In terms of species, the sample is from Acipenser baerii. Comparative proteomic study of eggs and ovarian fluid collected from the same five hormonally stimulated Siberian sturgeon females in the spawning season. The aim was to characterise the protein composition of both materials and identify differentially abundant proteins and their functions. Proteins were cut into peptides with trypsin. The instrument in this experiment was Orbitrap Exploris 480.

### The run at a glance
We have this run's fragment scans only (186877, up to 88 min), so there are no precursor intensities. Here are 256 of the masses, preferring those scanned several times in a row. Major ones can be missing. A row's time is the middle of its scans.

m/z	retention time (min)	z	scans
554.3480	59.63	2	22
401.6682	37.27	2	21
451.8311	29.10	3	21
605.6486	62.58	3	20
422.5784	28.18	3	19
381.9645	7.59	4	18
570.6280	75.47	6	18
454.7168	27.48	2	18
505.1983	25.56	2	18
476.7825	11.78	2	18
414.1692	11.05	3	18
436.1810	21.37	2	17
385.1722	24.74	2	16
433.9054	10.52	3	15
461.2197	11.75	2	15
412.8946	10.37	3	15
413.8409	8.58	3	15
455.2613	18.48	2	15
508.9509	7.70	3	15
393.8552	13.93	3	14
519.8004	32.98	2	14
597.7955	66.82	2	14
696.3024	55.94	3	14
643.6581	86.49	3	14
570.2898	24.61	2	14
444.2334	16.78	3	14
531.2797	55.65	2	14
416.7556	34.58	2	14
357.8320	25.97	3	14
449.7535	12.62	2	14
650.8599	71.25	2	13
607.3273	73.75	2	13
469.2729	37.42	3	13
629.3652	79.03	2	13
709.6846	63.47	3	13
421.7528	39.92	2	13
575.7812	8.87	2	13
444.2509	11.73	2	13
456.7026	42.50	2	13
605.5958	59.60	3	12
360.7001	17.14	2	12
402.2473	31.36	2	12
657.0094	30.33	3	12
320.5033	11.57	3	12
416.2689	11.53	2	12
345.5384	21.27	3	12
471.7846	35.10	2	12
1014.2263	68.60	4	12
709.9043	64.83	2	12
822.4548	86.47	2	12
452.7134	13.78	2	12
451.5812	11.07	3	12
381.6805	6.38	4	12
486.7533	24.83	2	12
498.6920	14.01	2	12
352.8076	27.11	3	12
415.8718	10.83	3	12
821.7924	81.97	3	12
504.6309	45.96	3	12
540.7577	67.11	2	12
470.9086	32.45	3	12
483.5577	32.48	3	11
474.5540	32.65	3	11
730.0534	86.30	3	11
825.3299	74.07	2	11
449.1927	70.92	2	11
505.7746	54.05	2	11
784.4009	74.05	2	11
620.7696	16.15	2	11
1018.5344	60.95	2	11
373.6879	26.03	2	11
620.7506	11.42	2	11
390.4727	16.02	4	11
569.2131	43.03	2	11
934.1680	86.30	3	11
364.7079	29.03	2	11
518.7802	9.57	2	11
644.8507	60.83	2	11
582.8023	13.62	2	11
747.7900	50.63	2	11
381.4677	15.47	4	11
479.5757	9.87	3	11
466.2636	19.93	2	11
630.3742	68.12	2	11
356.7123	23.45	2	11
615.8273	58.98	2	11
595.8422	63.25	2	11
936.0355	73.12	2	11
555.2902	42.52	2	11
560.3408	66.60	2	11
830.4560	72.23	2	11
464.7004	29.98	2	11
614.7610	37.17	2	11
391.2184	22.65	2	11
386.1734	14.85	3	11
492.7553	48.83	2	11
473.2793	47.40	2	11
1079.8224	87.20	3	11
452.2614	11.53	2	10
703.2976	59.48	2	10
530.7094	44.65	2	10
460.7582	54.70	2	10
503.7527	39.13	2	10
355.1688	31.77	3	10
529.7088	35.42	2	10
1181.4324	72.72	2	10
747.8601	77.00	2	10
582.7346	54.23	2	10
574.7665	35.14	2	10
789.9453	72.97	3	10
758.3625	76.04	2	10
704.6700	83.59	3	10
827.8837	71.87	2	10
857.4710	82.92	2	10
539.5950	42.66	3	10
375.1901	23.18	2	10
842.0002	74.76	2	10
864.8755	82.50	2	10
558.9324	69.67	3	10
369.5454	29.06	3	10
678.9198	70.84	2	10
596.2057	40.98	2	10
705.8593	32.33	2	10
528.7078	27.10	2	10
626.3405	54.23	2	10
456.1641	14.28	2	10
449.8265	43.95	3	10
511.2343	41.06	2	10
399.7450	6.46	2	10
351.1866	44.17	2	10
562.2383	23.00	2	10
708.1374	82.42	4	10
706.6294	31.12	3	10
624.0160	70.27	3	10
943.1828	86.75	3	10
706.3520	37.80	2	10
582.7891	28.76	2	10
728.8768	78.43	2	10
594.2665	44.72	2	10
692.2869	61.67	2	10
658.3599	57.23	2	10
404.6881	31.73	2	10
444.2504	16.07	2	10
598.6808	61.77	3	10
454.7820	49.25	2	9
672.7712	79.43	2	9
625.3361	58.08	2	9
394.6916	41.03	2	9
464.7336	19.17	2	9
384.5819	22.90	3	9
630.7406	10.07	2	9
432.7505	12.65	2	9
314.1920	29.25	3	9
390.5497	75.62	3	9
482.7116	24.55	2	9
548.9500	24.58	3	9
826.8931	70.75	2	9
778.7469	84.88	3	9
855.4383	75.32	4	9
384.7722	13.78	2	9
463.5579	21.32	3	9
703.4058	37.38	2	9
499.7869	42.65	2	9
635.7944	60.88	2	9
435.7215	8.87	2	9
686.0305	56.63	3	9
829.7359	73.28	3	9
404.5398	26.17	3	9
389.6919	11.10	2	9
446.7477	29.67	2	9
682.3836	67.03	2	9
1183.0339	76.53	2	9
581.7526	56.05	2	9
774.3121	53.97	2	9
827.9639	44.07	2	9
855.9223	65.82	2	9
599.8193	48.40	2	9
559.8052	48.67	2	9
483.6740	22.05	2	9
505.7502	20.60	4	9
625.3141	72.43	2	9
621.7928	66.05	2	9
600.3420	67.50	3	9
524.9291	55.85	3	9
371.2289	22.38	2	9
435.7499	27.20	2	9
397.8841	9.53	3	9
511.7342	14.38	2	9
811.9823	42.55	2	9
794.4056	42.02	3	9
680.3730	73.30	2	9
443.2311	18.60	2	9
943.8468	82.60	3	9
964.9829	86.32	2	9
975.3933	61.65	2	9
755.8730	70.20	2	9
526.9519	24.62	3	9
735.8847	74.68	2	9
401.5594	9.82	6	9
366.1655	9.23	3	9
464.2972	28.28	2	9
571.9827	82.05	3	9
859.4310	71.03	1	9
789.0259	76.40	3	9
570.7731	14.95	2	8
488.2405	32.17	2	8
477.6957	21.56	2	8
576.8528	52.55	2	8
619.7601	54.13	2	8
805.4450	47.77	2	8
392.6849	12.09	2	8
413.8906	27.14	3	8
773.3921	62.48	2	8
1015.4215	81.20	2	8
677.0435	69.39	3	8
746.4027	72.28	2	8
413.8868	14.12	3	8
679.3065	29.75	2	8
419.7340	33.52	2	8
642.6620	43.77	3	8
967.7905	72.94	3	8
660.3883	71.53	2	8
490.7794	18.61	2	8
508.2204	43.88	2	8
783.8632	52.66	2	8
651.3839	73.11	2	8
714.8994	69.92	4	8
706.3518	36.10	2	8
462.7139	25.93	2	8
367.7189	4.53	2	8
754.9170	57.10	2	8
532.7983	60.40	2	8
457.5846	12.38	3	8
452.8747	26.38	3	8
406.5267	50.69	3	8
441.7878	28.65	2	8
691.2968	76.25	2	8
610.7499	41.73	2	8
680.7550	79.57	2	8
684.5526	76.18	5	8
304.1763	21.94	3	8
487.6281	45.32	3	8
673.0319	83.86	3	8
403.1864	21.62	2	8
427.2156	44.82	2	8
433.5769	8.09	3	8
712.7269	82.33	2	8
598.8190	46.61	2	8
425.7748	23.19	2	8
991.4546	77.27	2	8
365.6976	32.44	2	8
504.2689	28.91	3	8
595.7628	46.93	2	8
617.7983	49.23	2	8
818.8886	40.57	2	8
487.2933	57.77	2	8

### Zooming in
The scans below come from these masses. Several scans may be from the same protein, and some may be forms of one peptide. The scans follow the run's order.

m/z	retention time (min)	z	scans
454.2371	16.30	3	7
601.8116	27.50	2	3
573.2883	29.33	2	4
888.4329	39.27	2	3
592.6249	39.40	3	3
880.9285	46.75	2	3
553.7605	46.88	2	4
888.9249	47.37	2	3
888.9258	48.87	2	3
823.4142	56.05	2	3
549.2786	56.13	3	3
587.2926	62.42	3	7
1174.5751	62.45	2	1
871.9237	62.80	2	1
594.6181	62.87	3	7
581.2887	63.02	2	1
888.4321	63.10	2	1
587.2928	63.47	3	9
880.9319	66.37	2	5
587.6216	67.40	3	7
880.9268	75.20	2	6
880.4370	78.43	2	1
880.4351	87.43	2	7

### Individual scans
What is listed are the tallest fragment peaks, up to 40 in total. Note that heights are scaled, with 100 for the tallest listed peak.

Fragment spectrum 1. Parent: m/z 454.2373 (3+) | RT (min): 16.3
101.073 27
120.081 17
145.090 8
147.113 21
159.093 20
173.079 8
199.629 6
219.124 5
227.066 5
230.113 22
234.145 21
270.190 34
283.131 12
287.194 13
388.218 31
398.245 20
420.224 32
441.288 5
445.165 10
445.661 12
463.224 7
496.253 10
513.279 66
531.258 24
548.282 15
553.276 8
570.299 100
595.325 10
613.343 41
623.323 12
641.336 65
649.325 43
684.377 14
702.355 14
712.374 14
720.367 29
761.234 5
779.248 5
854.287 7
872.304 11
Top hit: RLQDGAATQWSK, near certain
Annotated peaks:
  147.113 y1
  159.093 immonium W
  199.629 b3^2
  230.113 TQ internal
  234.145 y2
  270.190 b2
  420.224 y3
  496.253 b4-17
  513.279 b4
  531.258 y4-17
  548.282 y4
  553.276 b5-17
  570.299 b5
  613.343 a6
  623.323 b6-18
  641.336 b6
  649.325 y5
  684.377 a7
  702.355 y6-18
  712.374 b7
  720.367 y6

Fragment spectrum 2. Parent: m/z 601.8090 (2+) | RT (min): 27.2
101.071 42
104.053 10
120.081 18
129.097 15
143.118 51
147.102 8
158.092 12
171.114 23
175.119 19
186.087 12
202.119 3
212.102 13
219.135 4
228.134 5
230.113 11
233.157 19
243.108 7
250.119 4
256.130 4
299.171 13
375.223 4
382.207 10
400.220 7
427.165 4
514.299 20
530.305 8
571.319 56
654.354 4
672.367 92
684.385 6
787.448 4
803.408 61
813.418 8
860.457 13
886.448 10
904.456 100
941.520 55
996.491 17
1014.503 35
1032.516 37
Top hit: AVQTMTGPLER, very likely
Annotated peaks:
  101.071 immonium Q
  104.053 immonium M
  143.118 a2
  158.092 y1-17
  171.114 b2
  175.119 y1
  202.119 QT-28 internal
  212.102 QT-18 internal
  228.134 VQ internal
  230.113 QT internal
  256.130 TGP internal
  299.171 b3
  382.207 b4-18
  400.220 b4
  514.299 y4
  571.319 y5
  654.354 y6-18
  672.367 y6
  803.408 y7
  886.448 y8-18
  904.456 y8
  1014.503 y9-18
  1032.516 y9

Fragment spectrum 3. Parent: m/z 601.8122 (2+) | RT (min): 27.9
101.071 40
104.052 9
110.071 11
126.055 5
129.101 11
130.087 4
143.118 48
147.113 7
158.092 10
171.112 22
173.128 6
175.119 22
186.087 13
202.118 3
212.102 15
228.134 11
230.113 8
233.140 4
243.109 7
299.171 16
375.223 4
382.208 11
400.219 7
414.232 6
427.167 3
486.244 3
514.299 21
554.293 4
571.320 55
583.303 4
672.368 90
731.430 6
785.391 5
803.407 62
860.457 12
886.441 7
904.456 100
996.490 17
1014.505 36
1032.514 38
Same precursor as scan 2. The peaks in common include that scan's b4, y1, y4, y5, y6, y7, y8 and y9.
Top hit: AVQTMTGPLER, near certain
Annotated peaks:
  101.071 immonium Q
  104.052 immonium M
  143.118 a2
  158.092 y1-17
  171.112 b2
  175.119 y1
  202.118 QT-28 internal
  212.102 QT-18 internal
  228.134 VQ internal
  230.113 QT internal
  299.171 b3
  382.208 b4-18
  400.219 b4
  514.299 y4
  554.293 y5-17
  571.320 y5
  672.368 y6
  785.391 y7-18
  803.407 y7
  886.441 y8-18
  904.456 y8
  1014.505 y9-18
  1032.514 y9

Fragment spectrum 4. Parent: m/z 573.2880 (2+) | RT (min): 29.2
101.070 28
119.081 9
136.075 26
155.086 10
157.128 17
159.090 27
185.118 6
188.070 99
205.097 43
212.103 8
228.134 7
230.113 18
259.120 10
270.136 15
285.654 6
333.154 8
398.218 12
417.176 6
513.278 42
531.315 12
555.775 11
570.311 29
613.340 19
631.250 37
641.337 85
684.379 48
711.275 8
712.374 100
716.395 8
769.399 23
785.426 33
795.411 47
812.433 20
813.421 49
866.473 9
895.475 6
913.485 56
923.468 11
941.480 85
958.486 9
Compared with scan 1, this peptide measures about 215.13 Da lighter. Shared peaks include that scan's b4, b6 and b7. Moved by the same mass: scan 1's y3 to 205.097 (y1 here), y4 to 333.154 (y2 here).
Top hit: RLQDGAATQW, near certain
Annotated peaks:
  101.070 immonium Q
  159.090 immonium W
  205.097 y1
  212.103 TQ-18 internal
  230.113 TQ internal
  285.654 b5^2
  333.154 y2
  417.176 y3-17
  513.278 b4
  613.340 a6
  641.337 b6
  684.379 a7
  712.374 b7
  785.426 a8
  795.411 b8-18
  813.421 b8
  913.485 a9
  923.468 b9-18
  941.480 b9

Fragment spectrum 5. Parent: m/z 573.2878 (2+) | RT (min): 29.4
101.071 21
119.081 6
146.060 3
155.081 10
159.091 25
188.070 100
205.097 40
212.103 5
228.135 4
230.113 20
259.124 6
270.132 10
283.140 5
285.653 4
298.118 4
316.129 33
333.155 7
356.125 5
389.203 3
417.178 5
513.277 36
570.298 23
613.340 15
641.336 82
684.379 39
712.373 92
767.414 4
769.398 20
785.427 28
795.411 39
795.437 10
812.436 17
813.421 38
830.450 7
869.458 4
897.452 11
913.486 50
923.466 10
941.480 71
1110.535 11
Same precursor as scan 4 and at about the same time. The peaks in common include that scan's b4, b5^2, b6, b7, b8, b9, y1 and y2.
Top hit: RLQDGAATQW, near certain
Annotated peaks:
  101.071 immonium Q
  159.091 immonium W
  205.097 y1
  212.103 TQ-18 internal
  230.113 TQ internal
  285.653 b5^2
  316.129 y2-17
  333.155 y2
  417.178 y3-17
  513.277 b4
  570.298 b5
  613.340 a6
  641.336 b6
  684.379 a7
  712.373 b7
  785.427 a8
  795.411 b8-18
  813.421 b8
  913.486 a9
  923.466 b9-18
  941.480 b9

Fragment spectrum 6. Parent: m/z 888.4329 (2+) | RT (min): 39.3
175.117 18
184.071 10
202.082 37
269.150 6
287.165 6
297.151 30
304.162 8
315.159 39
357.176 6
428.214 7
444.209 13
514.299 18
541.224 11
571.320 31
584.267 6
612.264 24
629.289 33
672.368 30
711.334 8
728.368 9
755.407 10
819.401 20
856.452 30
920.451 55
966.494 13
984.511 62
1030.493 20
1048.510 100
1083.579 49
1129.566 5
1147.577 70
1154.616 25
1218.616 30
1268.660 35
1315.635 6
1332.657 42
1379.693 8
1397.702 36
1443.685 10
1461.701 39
Compared with scan 3, this peptide measures about 573.24 Da heavier. The peaks in common include that scan's y1, y4, y5 and y6.
Top hit: NSIENAVQTM(ox)TGPLER, near certain
Annotated peaks:
  175.117 y1
  184.071 b2-18
  202.082 b2
  304.162 y2
  357.176 IEN internal
  428.214 IENA internal
  444.209 b4
  514.299 y4
  541.224 b5-17
  571.320 y5
  612.264 b6-17
  629.289 b6
  672.368 y6
  711.334 b7-17
  755.407 y7-64
  819.401 y7
  856.452 y8-64
  920.451 y8
  984.511 y9-64
  1030.493 y9-18
  1048.510 y9
  1083.579 y10-64
  1129.566 y10-18
  1147.577 y10
  1154.616 y11-64
  1218.616 y11
  1268.660 y12-64
  1315.635 y12-17
  1332.657 y12
  1397.702 y13-64
  1443.685 y13-18
  1461.701 y13

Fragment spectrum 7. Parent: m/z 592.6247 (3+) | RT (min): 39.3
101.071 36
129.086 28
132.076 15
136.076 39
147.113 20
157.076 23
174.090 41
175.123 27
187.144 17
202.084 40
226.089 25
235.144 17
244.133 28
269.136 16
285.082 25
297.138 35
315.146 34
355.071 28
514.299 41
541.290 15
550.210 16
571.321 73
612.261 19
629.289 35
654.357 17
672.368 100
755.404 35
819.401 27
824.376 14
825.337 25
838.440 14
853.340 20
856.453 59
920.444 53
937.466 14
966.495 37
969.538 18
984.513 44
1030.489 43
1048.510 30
The same neutral mass as scan 6, in a different charge state and at about the same time. Recurring here: scan 6's b2, b6, y4, y5, y6, y7, y8 and y9.
Top hit: NSIENAVQTM(ox)TGPLER, near certain
Annotated peaks:
  101.071 immonium Q
  174.090 a2
  202.084 b2
  514.299 y4
  571.321 y5
  612.261 b6-17
  629.289 b6
  654.357 y6-18
  672.368 y6
  755.404 y7-64
  819.401 y7
  856.453 y8-64
  920.444 y8
  984.513 y9-64
  1048.510 y9

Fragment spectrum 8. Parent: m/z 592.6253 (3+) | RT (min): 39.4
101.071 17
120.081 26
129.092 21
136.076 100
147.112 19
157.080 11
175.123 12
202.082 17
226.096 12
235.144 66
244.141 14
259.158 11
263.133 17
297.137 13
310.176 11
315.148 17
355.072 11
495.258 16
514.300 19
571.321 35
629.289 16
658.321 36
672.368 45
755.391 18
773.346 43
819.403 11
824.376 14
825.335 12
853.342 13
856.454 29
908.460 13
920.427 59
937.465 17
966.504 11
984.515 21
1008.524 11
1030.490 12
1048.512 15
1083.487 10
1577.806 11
Same precursor as scan 7 and at about the same time. Recurring here: scan 7's b2, b6, y4, y5, y6, y7 and y9.
Top hit: NSIENAVQTM(ox)TGPLER, very likely
Annotated peaks:
  101.071 immonium Q
  202.082 b2
  514.300 y4
  571.321 y5
  629.289 b6
  658.321 y12-17^2
  672.368 y6
  819.403 y7
  856.454 y8-64
  984.515 y9-64
  1030.490 y9-18
  1048.512 y9

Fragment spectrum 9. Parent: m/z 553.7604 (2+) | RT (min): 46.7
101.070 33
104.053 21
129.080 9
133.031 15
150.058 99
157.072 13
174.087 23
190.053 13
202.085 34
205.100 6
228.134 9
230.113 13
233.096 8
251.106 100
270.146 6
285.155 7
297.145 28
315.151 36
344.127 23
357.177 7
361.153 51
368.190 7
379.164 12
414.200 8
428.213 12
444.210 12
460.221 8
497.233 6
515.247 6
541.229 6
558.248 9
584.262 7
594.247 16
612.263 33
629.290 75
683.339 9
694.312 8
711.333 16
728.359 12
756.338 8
Compared with scan 6, this peptide measures about 669.35 Da lighter. The peaks in common include scan 6's b2, b4 and b6. Moved by the same mass: scan 6's y7 to 150.058 (y1 here), y8 to 251.106 (y2 here), y9 to 379.164 (y3 here).
Top hit: NSIENAVQTM, near certain
Annotated peaks:
  101.070 immonium Q
  104.053 immonium M
  150.058 y1
  174.087 a2
  202.085 b2
  228.134 VQ internal
  230.113 QT internal
  233.096 y2-18
  251.106 y2
  285.155 NAV internal
  357.177 IEN internal
  361.153 y3-18
  379.164 y3
  414.200 ENAV internal
  428.213 IENA internal
  444.210 b4
  460.221 y4-18
  541.229 b5-17
  558.248 b5
  612.263 b6-17
  629.290 b6
  711.333 b7-17
  728.359 b7

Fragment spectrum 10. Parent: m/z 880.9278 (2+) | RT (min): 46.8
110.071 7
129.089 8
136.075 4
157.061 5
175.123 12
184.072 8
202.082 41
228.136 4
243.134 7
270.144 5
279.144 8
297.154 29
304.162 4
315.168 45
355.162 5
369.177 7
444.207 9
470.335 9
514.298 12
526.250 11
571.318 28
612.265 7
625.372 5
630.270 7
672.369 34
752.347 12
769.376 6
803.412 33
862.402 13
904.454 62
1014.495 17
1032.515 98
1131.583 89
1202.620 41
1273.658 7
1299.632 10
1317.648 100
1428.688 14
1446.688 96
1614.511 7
Relative to scan 6, this peptide measures about 15.01 Da lighter. The peaks in common include scan 6's b2, b4, y2, y4, y5 and y6. Shifted by that mass: scan 6's y12 to 1317.648, y13 to 1446.688.
Top hit: NSIEN(deam)AVQTMTGPLER, near certain
Annotated peaks:
  184.072 b2-18
  202.082 b2
  228.136 VQ internal
  243.134 IE internal
  297.154 b3-18
  304.162 y2
  315.168 b3
  444.207 b4
  514.298 y4
  571.318 y5
  612.265 b6-18
  630.270 b6
  672.369 y6
  803.412 y7
  904.454 y8
  1014.495 y9-18
  1032.515 y9
  1131.583 y10
  1202.620 y11
  1299.632 y12-18
  1317.648 y12
  1428.688 y13-18
  1446.688 y13

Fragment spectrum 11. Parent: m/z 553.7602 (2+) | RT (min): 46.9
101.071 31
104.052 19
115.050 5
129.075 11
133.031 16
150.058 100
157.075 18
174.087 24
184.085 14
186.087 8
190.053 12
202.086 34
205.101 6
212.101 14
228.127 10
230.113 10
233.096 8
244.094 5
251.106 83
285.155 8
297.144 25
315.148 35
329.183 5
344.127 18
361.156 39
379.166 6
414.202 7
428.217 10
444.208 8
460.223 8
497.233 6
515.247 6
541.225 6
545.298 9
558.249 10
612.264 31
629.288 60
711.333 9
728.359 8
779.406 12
The same precursor as scan 9 and at about the same time. Recurring here: scan 9's b2, b4, b5, b6, b7, y1, y2 and y3.
Top hit: NSIENAVQTM, near certain
Annotated peaks:
  101.071 immonium Q
  104.052 immonium M
  150.058 y1
  174.087 a2
  186.087 NA internal
  202.086 b2
  212.101 QT-18 internal
  230.113 QT internal
  233.096 y2-18
  244.094 EN internal
  251.106 y2
  285.155 NAV internal
  329.183 VQT internal
  361.156 y3-18
  379.166 y3
  444.208 b4
  460.223 y4-18
  541.225 b5-17
  558.249 b5
  612.264 b6-17
  629.288 b6
  711.333 b7-17
  728.359 b7

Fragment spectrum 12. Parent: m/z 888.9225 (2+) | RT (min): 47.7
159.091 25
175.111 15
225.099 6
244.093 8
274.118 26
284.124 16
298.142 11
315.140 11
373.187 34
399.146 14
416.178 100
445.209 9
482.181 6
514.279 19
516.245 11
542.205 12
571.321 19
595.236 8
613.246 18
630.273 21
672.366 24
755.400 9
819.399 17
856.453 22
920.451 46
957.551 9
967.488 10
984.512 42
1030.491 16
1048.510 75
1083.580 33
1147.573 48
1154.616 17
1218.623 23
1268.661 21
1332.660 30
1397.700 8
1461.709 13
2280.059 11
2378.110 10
Relative to scan 8, this peptide measures about 0.98 Da heavier. Recurring here: scan 8's y5, y6, y7 and y9. Shifted by that mass: scan 8's b6 to 630.273.
Top hit: N(deam)SIENAVQTM(ox)TGPLER, very likely
Annotated peaks:
  244.093 EN internal
  298.142 b3-18
  516.245 y9-17^2
  542.205 b5-17
  571.321 y5
  613.246 b6-17
  630.273 b6
  672.366 y6
  755.400 y7-64
  819.399 y7
  856.453 y8-64
  920.451 y8
  984.512 y9-64
  1030.491 y9-18
  1048.510 y9
  1083.580 y10-64
  1147.573 y10
  1154.616 y11-64
  1218.623 y11
  1268.661 y12-64
  1332.660 y12
  1397.700 y13-64
  1461.709 y13

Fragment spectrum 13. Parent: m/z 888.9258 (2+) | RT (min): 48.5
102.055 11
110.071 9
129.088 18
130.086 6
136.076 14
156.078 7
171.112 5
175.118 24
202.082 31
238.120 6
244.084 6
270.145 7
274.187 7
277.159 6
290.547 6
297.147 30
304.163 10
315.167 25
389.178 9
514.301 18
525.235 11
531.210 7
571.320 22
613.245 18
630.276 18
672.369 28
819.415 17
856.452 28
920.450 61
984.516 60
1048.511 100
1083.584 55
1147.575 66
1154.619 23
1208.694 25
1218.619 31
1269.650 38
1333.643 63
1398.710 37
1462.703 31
Same precursor as scan 12. A modification may sit on another residue here, which would move the fragments between the two sites. Recurring here: scan 12's b6, y5, y6, y7, y8, y9, y10 and y11.
Top hit: NSIEN(deam)AVQTM(ox)TGPLER, near certain
Annotated peaks:
  102.055 immonium E
  171.112 AV internal
  175.118 y1
  202.082 b2
  304.163 y2
  315.167 b3
  514.301 y4
  571.320 y5
  613.245 b6-17
  630.276 b6
  672.369 y6
  819.415 y7
  856.452 y8-64
  920.450 y8
  984.516 y9-64
  1048.511 y9
  1083.584 y10-64
  1147.575 y10
  1154.619 y11-64
  1218.619 y11
  1269.650 y12-64
  1333.643 y12
  1462.703 y13

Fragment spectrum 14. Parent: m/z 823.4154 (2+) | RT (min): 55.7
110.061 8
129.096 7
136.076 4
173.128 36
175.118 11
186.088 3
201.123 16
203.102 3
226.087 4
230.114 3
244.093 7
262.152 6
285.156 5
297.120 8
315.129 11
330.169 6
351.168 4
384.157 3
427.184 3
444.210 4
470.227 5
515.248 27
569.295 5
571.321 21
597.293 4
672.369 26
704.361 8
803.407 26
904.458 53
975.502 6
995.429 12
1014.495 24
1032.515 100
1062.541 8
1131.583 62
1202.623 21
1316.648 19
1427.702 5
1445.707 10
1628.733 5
Against scan 3, the neutral mass is about 443.21 Da heavier. Shared peaks include scan 3's y1, y5, y6, y7, y8 and y9.
Top hit: SIENAVQTMTGPLER, near certain
Annotated peaks:
  173.128 a2
  175.118 y1
  186.088 NA internal
  201.123 b2
  230.114 QT internal
  244.093 EN internal
  285.156 NAV internal
  297.120 ENA-18 internal
  315.129 ENA internal
  330.169 b3
  427.184 b4-17
  444.210 b4
  515.248 b5
  571.321 y5
  597.293 b6-17
  672.369 y6
  803.407 y7
  904.458 y8
  1032.515 y9
  1131.583 y10
  1202.623 y11
  1427.702 y13-18
  1445.707 y13

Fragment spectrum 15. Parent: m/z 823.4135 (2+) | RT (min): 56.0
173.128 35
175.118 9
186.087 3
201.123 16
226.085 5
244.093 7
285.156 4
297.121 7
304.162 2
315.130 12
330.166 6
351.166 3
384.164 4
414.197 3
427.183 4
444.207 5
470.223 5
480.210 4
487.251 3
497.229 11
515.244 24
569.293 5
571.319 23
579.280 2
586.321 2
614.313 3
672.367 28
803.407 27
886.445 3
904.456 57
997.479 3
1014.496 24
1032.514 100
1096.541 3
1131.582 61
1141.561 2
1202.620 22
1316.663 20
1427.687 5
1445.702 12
The same precursor as scan 14 and at about the same time. The peaks in common include scan 14's y5, y6, y7, y8, y9, y10, y11 and y13.
Top hit: SIENAVQTMTGPLER, near certain
Annotated peaks:
  173.128 a2
  175.118 y1
  186.087 NA internal
  201.123 b2
  244.093 EN internal
  285.156 NAV internal
  297.121 ENA-18 internal
  304.162 y2
  315.130 ENA internal
  330.166 b3
  414.197 ENAV internal
  427.183 b4-17
  444.207 b4
  487.251 a5
  515.244 b5
  571.319 y5
  586.321 a6
  614.313 b6
  672.367 y6
  803.407 y7
  886.445 y8-18
  904.456 y8
  1014.496 y9-18
  1032.514 y9
  1131.582 y10
  1202.620 y11
  1316.663 y12
  1427.687 y13-18
  1445.702 y13

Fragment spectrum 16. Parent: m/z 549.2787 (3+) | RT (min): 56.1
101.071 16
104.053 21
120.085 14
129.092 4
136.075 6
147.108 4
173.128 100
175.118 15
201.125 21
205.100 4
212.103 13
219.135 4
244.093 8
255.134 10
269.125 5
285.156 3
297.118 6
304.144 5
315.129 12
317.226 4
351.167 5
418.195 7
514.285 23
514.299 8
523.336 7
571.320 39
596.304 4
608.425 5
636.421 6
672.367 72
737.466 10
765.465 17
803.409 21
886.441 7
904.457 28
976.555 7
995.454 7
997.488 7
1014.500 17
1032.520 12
Same neutral mass as scan 15, in a different charge state and at about the same time. Shared peaks include that scan's b2, y1, y5, y6, y7, y8 and y9.
Top hit: SIENAVQTMTGPLER, near certain
Annotated peaks:
  101.071 immonium Q
  104.053 immonium M
  173.128 a2
  175.118 y1
  201.125 b2
  244.093 EN internal
  285.156 NAV internal
  297.118 ENA-18 internal
  315.129 ENA internal
  514.299 y4
  571.320 y5
  596.304 b6-18
  672.367 y6
  803.409 y7
  886.441 y8-18
  904.457 y8
  1014.500 y9-18
  1032.520 y9

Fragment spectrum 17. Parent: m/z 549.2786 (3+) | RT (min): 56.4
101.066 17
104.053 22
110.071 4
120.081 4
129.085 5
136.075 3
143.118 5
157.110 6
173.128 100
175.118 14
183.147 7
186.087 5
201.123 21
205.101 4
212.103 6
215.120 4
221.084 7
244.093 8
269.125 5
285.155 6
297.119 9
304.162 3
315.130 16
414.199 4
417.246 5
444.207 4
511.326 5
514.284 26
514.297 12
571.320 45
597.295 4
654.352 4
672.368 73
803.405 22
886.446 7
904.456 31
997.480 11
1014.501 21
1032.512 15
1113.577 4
The same precursor as scan 16 and at about the same time. Recurring here: scan 16's b2, y1, y4, y5, y6, y7, y8 and y9.
Top hit: SIENAVQTMTGPLER, near certain
Annotated peaks:
  104.053 immonium M
  157.110 y1-18
  173.128 a2
  175.118 y1
  186.087 NA internal
  201.123 b2
  244.093 EN internal
  285.155 NAV internal
  297.119 ENA-18 internal
  304.162 y2
  315.130 ENA internal
  414.199 ENAV internal
  417.246 y3
  444.207 b4
  514.297 y4
  571.320 y5
  654.352 y6-18
  672.368 y6
  803.405 y7
  886.446 y8-18
  904.456 y8
  1014.501 y9-18
  1032.512 y9
  1113.577 y10-18

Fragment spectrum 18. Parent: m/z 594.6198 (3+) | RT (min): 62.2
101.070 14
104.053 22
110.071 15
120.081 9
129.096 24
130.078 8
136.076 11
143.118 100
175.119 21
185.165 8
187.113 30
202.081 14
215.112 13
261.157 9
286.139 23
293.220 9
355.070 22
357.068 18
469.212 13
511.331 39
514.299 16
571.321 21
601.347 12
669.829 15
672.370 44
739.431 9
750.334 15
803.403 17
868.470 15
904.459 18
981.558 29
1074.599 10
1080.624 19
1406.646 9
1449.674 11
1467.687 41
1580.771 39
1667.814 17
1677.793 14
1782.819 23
Relative to scan 8, the neutral mass is about 5.98 Da heavier. Recurring here: that scan's b2, y4, y5 and y6.
Top hit: NSIENAVQTMTGPLER and a sodium ion in place of a proton (+21.982 Da), position not fixed by the fragments, very likely
Annotated peaks:
  101.070 immonium Q
  104.053 immonium M
  175.119 y1
  202.081 b2
  514.299 y4
  571.321 y5
  672.370 y6
  750.334 b7
  803.403 y7
  904.459 y8
  1449.674 y13-18
  1467.687 y13
  1580.771 y14
  1667.814 y15

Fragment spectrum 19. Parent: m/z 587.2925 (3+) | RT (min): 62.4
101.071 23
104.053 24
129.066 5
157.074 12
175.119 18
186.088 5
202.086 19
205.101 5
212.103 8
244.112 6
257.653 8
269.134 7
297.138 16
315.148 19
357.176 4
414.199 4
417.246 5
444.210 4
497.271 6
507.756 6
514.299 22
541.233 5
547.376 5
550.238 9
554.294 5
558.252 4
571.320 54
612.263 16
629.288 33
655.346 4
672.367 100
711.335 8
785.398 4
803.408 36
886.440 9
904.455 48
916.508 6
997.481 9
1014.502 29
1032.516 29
Compared with scan 10, this peptide measures about 0.99 Da lighter. Recurring here: scan 10's b4, y4, y5, y6, y7, y8 and y9. Moved by the same mass: scan 10's b6 to 629.288.
Top hit: NSIENAVQTMTGPLER, near certain
Annotated peaks:
  101.071 immonium Q
  104.053 immonium M
  175.119 y1
  186.088 NA internal
  257.653 y4^2
  357.176 IEN internal
  414.199 ENAV internal
  417.246 y3
  444.210 b4
  497.271 y4-17
  507.756 y9-18^2
  514.299 y4
  554.294 y5-17
  558.252 b5
  571.320 y5
  612.263 b6-17
  629.288 b6
  655.346 y6-17
  672.367 y6
  711.335 b7-17
  785.398 y7-18
  803.408 y7
  886.440 y8-18
  904.455 y8
  1014.502 y9-18
  1032.516 y9

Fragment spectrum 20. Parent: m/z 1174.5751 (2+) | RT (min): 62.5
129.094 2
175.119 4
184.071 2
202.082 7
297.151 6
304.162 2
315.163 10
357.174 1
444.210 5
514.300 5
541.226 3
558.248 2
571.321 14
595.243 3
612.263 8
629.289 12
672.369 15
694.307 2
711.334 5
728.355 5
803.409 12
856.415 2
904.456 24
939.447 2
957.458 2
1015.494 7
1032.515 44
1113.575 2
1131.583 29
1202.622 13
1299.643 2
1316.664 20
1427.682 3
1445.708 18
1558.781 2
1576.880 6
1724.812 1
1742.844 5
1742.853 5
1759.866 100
Top hit: NSIENAVQTM(ox)TGPLERQ(deam)DAVR via the M+2 peak, likely; else NSIENAVQTM(ox)TGPLERQDAVR via the M+3 peak, long shot
Annotated peaks for the leading candidate:
  175.119 y1
  184.071 b2-18
  202.082 b2
  297.151 b3-18
  315.163 b3
  444.210 b4
  541.226 b5-17
  558.248 b5
  612.263 b6-17
  629.289 b6
  711.334 b7-17
  728.355 b7
  856.415 b8
  939.447 b9-18
  957.458 b9

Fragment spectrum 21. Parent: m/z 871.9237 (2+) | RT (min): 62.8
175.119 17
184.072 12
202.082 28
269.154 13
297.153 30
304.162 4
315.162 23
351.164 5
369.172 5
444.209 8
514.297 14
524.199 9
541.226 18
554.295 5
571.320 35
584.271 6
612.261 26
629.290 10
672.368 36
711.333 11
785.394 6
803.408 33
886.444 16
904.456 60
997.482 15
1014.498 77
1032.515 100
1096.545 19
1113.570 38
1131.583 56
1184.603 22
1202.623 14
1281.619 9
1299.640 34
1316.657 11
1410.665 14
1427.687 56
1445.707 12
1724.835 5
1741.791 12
Relative to scan 19, the neutral mass is about 17.02 Da lighter. The peaks in common include that scan's b4, y1, y4, y5, y6, y7, y8 and y9. Shifted by that mass: that scan's b5 to 541.226, b6 to 612.261.
Top hit: NSIEN(-nh3)AVQTMTGPLER, likely
Annotated peaks:
  175.119 y1
  184.072 b2-18
  202.082 b2
  297.153 b3-18
  304.162 y2
  444.209 b4
  514.297 y4
  524.199 b5-17
  541.226 b5
  554.295 y5-17
  571.320 y5
  584.271 a6
  612.261 b6
  672.368 y6
  711.333 b7
  785.394 y7-18
  803.408 y7
  886.444 y8-18
  904.456 y8
  1014.498 y9-18
  1032.515 y9
  1113.570 y10-18
  1131.583 y10
  1184.603 y11-18
  1202.623 y11
  1281.619 y12-18
  1299.640 y12
  1410.665 y13-18

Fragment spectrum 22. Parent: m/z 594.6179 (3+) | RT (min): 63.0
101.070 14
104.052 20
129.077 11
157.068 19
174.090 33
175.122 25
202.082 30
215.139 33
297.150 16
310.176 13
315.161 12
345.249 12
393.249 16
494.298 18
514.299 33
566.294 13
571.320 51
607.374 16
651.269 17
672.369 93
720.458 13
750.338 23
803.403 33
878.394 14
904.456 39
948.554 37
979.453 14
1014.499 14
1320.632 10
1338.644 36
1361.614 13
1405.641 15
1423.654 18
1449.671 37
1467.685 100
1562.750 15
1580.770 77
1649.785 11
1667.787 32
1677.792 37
The same precursor as scan 18. Shared peaks include scan 18's y4, y5, y6, y7, y8, y13, y14 and y15.
Top hit: NSIENAVQTMTGPLER, carrying a sodium ion in place of a proton (+21.982 Da) at an undetermined site, very likely
Annotated peaks:
  101.070 immonium Q
  104.052 immonium M
  174.090 a2
  175.122 y1
  202.082 b2
  315.161 b3
  514.299 y4
  566.294 y10^2
  571.320 y5
  651.269 b6
  672.369 y6
  750.338 b7
  803.403 y7
  878.394 b8
  904.456 y8
  979.453 b9
  1014.499 y9-18
  1449.671 y13-18
  1467.685 y13
  1562.750 y14-18
  1580.770 y14
  1649.785 y15-18
  1667.787 y15

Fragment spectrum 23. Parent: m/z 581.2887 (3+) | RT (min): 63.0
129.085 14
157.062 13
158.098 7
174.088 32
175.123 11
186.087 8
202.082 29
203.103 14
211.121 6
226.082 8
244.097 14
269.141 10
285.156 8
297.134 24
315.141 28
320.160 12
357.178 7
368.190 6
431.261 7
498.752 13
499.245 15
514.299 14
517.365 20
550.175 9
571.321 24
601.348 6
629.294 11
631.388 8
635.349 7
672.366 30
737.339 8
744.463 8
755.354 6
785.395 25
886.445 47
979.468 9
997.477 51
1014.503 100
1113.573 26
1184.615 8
Compared with scan 19, this peptide measures about 18.01 Da lighter. The peaks in common include that scan's b6, y4, y5 and y6. Moved by the same mass: scan 19's y8 to 886.445, y9 to 1014.503.
Top hit: NSIENAVQT(-h2o)MTGPLER, toss-up; else NSIENAVQTMT(-h2o)GPLER, long shot
Annotated peaks for the leading candidate:
  174.088 a2
  186.087 NA internal
  202.082 b2
  285.156 NAV internal
  357.178 IEN internal
  498.752 y9-18^2
  499.245 y9-17^2
  514.299 y4
  571.321 y5
  629.294 b6
  672.366 y6
  785.395 y7-18
  886.445 y8
  997.477 y9-17
  1014.503 y9
  1113.573 y10
  1184.615 y11

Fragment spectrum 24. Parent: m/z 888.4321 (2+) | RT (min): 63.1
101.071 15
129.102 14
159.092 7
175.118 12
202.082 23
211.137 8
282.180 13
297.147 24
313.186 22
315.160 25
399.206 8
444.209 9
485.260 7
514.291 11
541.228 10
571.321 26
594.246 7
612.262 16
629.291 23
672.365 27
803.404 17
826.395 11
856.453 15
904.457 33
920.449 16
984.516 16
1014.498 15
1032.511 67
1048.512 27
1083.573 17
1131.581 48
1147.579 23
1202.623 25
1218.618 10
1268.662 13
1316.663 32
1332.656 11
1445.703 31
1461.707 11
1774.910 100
Same precursor as scan 6, but 24 min later. The peaks in common include that scan's y5, y6, y8, y9, y10, y11, y12 and y13.
Top hit: NSIENAVQTM(ox)TGPLER, near certain
Annotated peaks:
  101.071 immonium Q
  175.118 y1
  202.082 b2
  444.209 b4
  514.291 y4
  541.228 b5-17
  571.321 y5
  612.262 b6-17
  629.291 b6
  672.365 y6
  856.453 y8-64
  920.449 y8
  984.516 y9-64
  1048.512 y9
  1083.573 y10-64
  1147.579 y10
  1218.618 y11
  1268.662 y12-64
  1332.656 y12
  1461.707 y13

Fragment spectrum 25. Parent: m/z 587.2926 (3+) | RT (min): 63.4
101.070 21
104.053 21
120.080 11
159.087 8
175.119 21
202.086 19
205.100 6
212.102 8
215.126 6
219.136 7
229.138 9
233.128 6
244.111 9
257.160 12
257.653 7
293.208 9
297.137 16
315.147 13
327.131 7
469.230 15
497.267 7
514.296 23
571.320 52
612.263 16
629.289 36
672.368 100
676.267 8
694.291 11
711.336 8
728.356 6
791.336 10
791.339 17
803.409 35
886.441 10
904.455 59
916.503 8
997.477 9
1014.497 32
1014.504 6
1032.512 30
Same precursor as scan 19. Recurring here: that scan's y1, y4, y4^2, y5, y6, y7, y8 and y9.
Top hit: NSIENAVQTMTGPLER, near certain
Annotated peaks:
  101.070 immonium Q
  104.053 immonium M
  175.119 y1
  257.653 y4^2
  497.267 y4-17
  514.296 y4
  571.320 y5
  612.263 b6-17
  629.289 b6
  672.368 y6
  711.336 b7-17
  728.356 b7
  803.409 y7
  886.441 y8-18
  904.455 y8
  1014.504 y9-18
  1032.512 y9

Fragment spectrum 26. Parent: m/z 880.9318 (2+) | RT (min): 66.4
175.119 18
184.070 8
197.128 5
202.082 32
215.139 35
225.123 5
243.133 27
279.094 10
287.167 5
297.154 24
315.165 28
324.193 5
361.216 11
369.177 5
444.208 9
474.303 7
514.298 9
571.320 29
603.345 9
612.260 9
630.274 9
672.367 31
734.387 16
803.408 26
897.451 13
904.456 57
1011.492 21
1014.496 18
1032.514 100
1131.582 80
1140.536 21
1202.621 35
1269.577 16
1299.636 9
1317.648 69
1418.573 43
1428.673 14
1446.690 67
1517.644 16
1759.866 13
The same precursor as scan 10, but 20 min later. The peaks in common include scan 10's y6, y7, y8, y9, y10, y11, y12 and y13.
Top hit: NSIEN(deam)AVQTMTGPLER, near certain
Annotated peaks:
  175.119 y1
  184.070 b2-18
  202.082 b2
  215.139 IE-28 internal
  225.123 IE-18 internal
  243.133 IE internal
  297.154 b3-18
  315.165 b3
  444.208 b4
  514.298 y4
  571.320 y5
  612.260 b6-18
  630.274 b6
  672.367 y6
  803.408 y7
  904.456 y8
  1014.496 y9-18
  1032.514 y9
  1131.582 y10
  1202.621 y11
  1299.636 y12-18
  1317.648 y12
  1428.673 y13-18
  1446.690 y13

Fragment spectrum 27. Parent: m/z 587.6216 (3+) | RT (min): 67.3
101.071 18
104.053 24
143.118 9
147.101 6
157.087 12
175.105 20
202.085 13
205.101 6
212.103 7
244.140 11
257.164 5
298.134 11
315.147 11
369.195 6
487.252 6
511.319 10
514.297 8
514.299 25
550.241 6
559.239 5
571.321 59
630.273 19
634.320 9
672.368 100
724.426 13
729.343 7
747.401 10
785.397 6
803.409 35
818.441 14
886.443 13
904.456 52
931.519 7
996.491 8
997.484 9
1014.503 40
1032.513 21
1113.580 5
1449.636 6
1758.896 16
The same neutral mass as scan 10, at another charge, but 21 min later. Shared peaks include that scan's b2, b6, y4, y5, y6, y7, y8 and y9.
Top hit: NSIEN(deam)AVQTMTGPLER, likely; else N(deam)SIENAVQTMTGPLER, long shot
Annotated peaks for the leading candidate:
  101.071 immonium Q
  104.053 immonium M
  202.085 b2
  514.299 y4
  559.239 b5
  571.321 y5
  630.273 b6
  672.368 y6
  729.343 b7
  785.397 y7-18
  803.409 y7
  886.443 y8-18
  904.456 y8
  1014.503 y9-18
  1032.513 y9
  1113.580 y10-18

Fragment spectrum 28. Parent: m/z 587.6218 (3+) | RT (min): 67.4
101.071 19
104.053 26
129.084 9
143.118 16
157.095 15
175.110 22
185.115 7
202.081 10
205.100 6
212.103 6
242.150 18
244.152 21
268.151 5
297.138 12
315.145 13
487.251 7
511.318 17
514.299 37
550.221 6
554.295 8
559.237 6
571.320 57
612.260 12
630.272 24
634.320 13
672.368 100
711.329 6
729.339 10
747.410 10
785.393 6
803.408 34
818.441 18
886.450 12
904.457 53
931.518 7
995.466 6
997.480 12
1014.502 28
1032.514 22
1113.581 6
Same neutral mass as scan 10, in a different charge state, but 21 min later. Shared peaks include that scan's b2, b6, y4, y5, y6, y7, y8 and y9.
Top hit: NSIEN(deam)AVQTMTGPLER, likely; else N(deam)SIENAVQTMTGPLER, long shot
Annotated peaks for the leading candidate:
  101.071 immonium Q
  104.053 immonium M
  202.081 b2
  514.299 y4
  554.295 y5-17
  559.237 b5
  571.320 y5
  612.260 b6-18
  630.272 b6
  672.368 y6
  711.329 b7-18
  729.339 b7
  785.393 y7-18
  803.408 y7
  886.450 y8-18
  904.457 y8
  1014.502 y9-18
  1032.514 y9
  1113.581 y10-18

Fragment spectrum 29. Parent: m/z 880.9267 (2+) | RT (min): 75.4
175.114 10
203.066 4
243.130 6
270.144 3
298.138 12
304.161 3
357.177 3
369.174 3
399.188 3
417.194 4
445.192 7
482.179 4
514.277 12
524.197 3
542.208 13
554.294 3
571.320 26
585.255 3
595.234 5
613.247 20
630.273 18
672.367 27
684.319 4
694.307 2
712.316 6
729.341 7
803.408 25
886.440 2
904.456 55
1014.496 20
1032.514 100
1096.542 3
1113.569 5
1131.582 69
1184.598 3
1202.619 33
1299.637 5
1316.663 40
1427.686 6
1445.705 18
Same precursor as scan 10, but 29 min later. A modification may sit on another residue here, which would move the fragments between the two sites. The peaks in common include scan 10's y2, y5, y6, y7, y8, y9, y10 and y11.
Top hit: N(deam)SIENAVQTMTGPLER, very likely
Annotated peaks:
  203.066 b2
  298.138 b3-18
  304.161 y2
  357.177 IEN internal
  445.192 b4
  542.208 b5-17
  554.294 y5-17
  571.320 y5
  613.247 b6-17
  630.273 b6
  672.367 y6
  712.316 b7-17
  729.341 b7
  803.408 y7
  886.440 y8-18
  904.456 y8
  1014.496 y9-18
  1032.514 y9
  1113.569 y10-18
  1131.582 y10
  1202.619 y11
  1299.637 y12-17
  1316.663 y12
  1427.686 y13-18
  1445.705 y13

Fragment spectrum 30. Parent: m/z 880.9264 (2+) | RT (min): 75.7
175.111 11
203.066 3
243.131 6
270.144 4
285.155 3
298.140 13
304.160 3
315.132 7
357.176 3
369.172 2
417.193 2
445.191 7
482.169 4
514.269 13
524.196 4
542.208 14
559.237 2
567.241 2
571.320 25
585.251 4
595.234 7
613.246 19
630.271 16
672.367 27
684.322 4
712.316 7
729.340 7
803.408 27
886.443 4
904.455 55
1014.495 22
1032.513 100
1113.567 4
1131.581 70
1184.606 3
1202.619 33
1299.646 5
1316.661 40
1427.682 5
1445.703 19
The same precursor as scan 29 and at about the same time. Shared peaks include that scan's y6, y7, y8, y9, y10, y11, y12 and y13.
Top hit: N(deam)SIENAVQTMTGPLER, very likely
Annotated peaks:
  203.066 b2
  285.155 NAV internal
  298.140 b3-18
  304.160 y2
  315.132 ENA internal
  357.176 IEN internal
  445.191 b4
  542.208 b5-17
  559.237 b5
  571.320 y5
  613.246 b6-17
  630.271 b6
  672.367 y6
  712.316 b7-17
  729.340 b7
  803.408 y7
  886.443 y8-18
  904.455 y8
  1014.495 y9-18
  1032.513 y9
  1113.567 y10-18
  1131.581 y10
  1184.606 y11-18
  1202.619 y11
  1299.646 y12-17
  1316.661 y12
  1427.682 y13-18
  1445.703 y13

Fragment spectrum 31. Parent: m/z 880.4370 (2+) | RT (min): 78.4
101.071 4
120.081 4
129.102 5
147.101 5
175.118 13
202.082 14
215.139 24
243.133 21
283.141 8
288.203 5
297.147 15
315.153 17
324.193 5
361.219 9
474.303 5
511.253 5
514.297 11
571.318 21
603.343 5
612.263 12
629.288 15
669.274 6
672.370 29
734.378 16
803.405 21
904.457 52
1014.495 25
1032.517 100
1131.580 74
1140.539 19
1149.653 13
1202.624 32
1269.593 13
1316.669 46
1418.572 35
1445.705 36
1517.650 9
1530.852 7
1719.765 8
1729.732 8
Same neutral mass as scan 25, at another charge, but 15 min later. The peaks in common include scan 25's b6, y1, y4, y5, y6, y7, y8 and y9.
Top hit: NSIENAVQTMTGPLER, near certain
Annotated peaks:
  101.071 immonium Q
  175.118 y1
  202.082 b2
  514.297 y4
  571.318 y5
  612.263 b6-17
  629.288 b6
  672.370 y6
  803.405 y7
  904.457 y8
  1014.495 y9-18
  1032.517 y9
  1131.580 y10
  1202.624 y11
  1316.669 y12
  1445.705 y13
Looks chimeric with: EIVC(mmts)EENYMEISVR (2+), giving b2 243.133, y3 361.219, y4 474.303, y5 603.343, y9 1140.539, y11 1418.572, y12 1517.650

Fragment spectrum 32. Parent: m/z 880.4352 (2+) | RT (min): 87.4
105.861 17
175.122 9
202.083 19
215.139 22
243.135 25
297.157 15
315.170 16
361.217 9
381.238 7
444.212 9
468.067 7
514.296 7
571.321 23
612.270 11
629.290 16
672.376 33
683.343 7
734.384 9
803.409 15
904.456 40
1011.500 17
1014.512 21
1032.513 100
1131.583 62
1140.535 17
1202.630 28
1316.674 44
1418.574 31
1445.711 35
Same neutral mass as scan 25, in a different charge state, but 24 min later. Recurring here: scan 25's b6, y1, y4, y5, y6, y7, y8 and y9.
Top hit: NSIENAVQTMTGPLER, near certain
Annotated peaks:
  175.122 y1
  202.083 b2
  215.139 IE-28 internal
  243.135 IE internal
  297.157 b3-18
  315.170 b3
  444.212 b4
  514.296 y4
  571.321 y5
  612.270 b6-17
  629.290 b6
  672.376 y6
  803.409 y7
  904.456 y8
  1014.512 y9-18
  1032.513 y9
  1131.583 y10
  1202.630 y11
  1316.674 y12
  1445.711 y13

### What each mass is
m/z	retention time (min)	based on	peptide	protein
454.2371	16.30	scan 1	RLQDGAATQWSK	Vitellogenin-like (A0AAD8G1Q3)
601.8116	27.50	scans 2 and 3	AVQTMTGPLER	Vitellogenin-like (A0AAD8G1Q3)
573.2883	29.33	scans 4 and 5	RLQDGAATQW	Vitellogenin-like (A0AAD8G1Q3)
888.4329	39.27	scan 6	NSIENAVQTM(ox)TGPLER	Vitellogenin-like (A0AAD8G1Q3)
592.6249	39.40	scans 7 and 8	NSIENAVQTM(ox)TGPLER	Vitellogenin-like (A0AAD8G1Q3)
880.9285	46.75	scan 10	NSIEN(deam)AVQTMTGPLER	Vitellogenin-like (A0AAD8G1Q3)
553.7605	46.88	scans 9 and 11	NSIENAVQTM	Vitellogenin-like (A0AAD8G1Q3)
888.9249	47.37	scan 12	N(deam)SIENAVQTM(ox)TGPLER	Vitellogenin-like (A0AAD8G1Q3)
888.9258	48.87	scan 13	NSIEN(deam)AVQTM(ox)TGPLER	Vitellogenin-like (A0AAD8G1Q3)
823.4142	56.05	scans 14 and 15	SIENAVQTMTGPLER	Vitellogenin-like (A0AAD8G1Q3)
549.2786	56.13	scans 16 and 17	SIENAVQTMTGPLER	Vitellogenin-like (A0AAD8G1Q3)
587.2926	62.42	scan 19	NSIENAVQTMTGPLER	Vitellogenin-like (A0AAD8G1Q3)
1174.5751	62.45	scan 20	NSIENAVQTM(ox)TGPLERQ(deam)DAVR via the M+2 peak (uncertain)	Vitellogenin-like (A0AAD8G1Q3)
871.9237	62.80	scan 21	NSIEN(-nh3)AVQTMTGPLER (uncertain)	Vitellogenin-like (A0AAD8G1Q3), if the peptide is right
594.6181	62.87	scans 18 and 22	NSIENAVQTMTGPLER, carrying a sodium ion in place of a proton (+21.982 Da) at an undetermined site	Vitellogenin-like (A0AAD8G1Q3)
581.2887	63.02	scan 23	NSIENAVQT(-h2o)MTGPLER (uncertain)	Vitellogenin-like (A0AAD8G1Q3), if the peptide is right
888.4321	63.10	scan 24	NSIENAVQTM(ox)TGPLER	Vitellogenin-like (A0AAD8G1Q3)
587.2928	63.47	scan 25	NSIENAVQTMTGPLER	Vitellogenin-like (A0AAD8G1Q3)
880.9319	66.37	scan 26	NSIEN(deam)AVQTMTGPLER	Vitellogenin-like (A0AAD8G1Q3)
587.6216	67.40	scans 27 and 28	NSIEN(deam)AVQTMTGPLER (site uncertain)	Vitellogenin-like (A0AAD8G1Q3)
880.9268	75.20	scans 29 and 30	N(deam)SIENAVQTMTGPLER	Vitellogenin-like (A0AAD8G1Q3)
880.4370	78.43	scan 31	NSIENAVQTMTGPLER	Vitellogenin-like (A0AAD8G1Q3)
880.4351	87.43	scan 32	NSIENAVQTMTGPLER	Vitellogenin-like (A0AAD8G1Q3)

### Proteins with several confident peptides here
- Scans 1, 2, 3, 4, 5, 6, 7, 8, 9, 10, 11, 12, 13, 14, 15, 16, 17, 18, 19, 20, 22, 24, 25, 26, 27, 28, 29, 30, 31 and 32: 7 peptides of Vitellogenin-like (AOXY_G13922, A0AAD8G1Q3, Acipenser oxyrinchus). These scans cover residues 744-764 and 769-780 of its 1749 residues. Scans 21 and 23 may belong here too.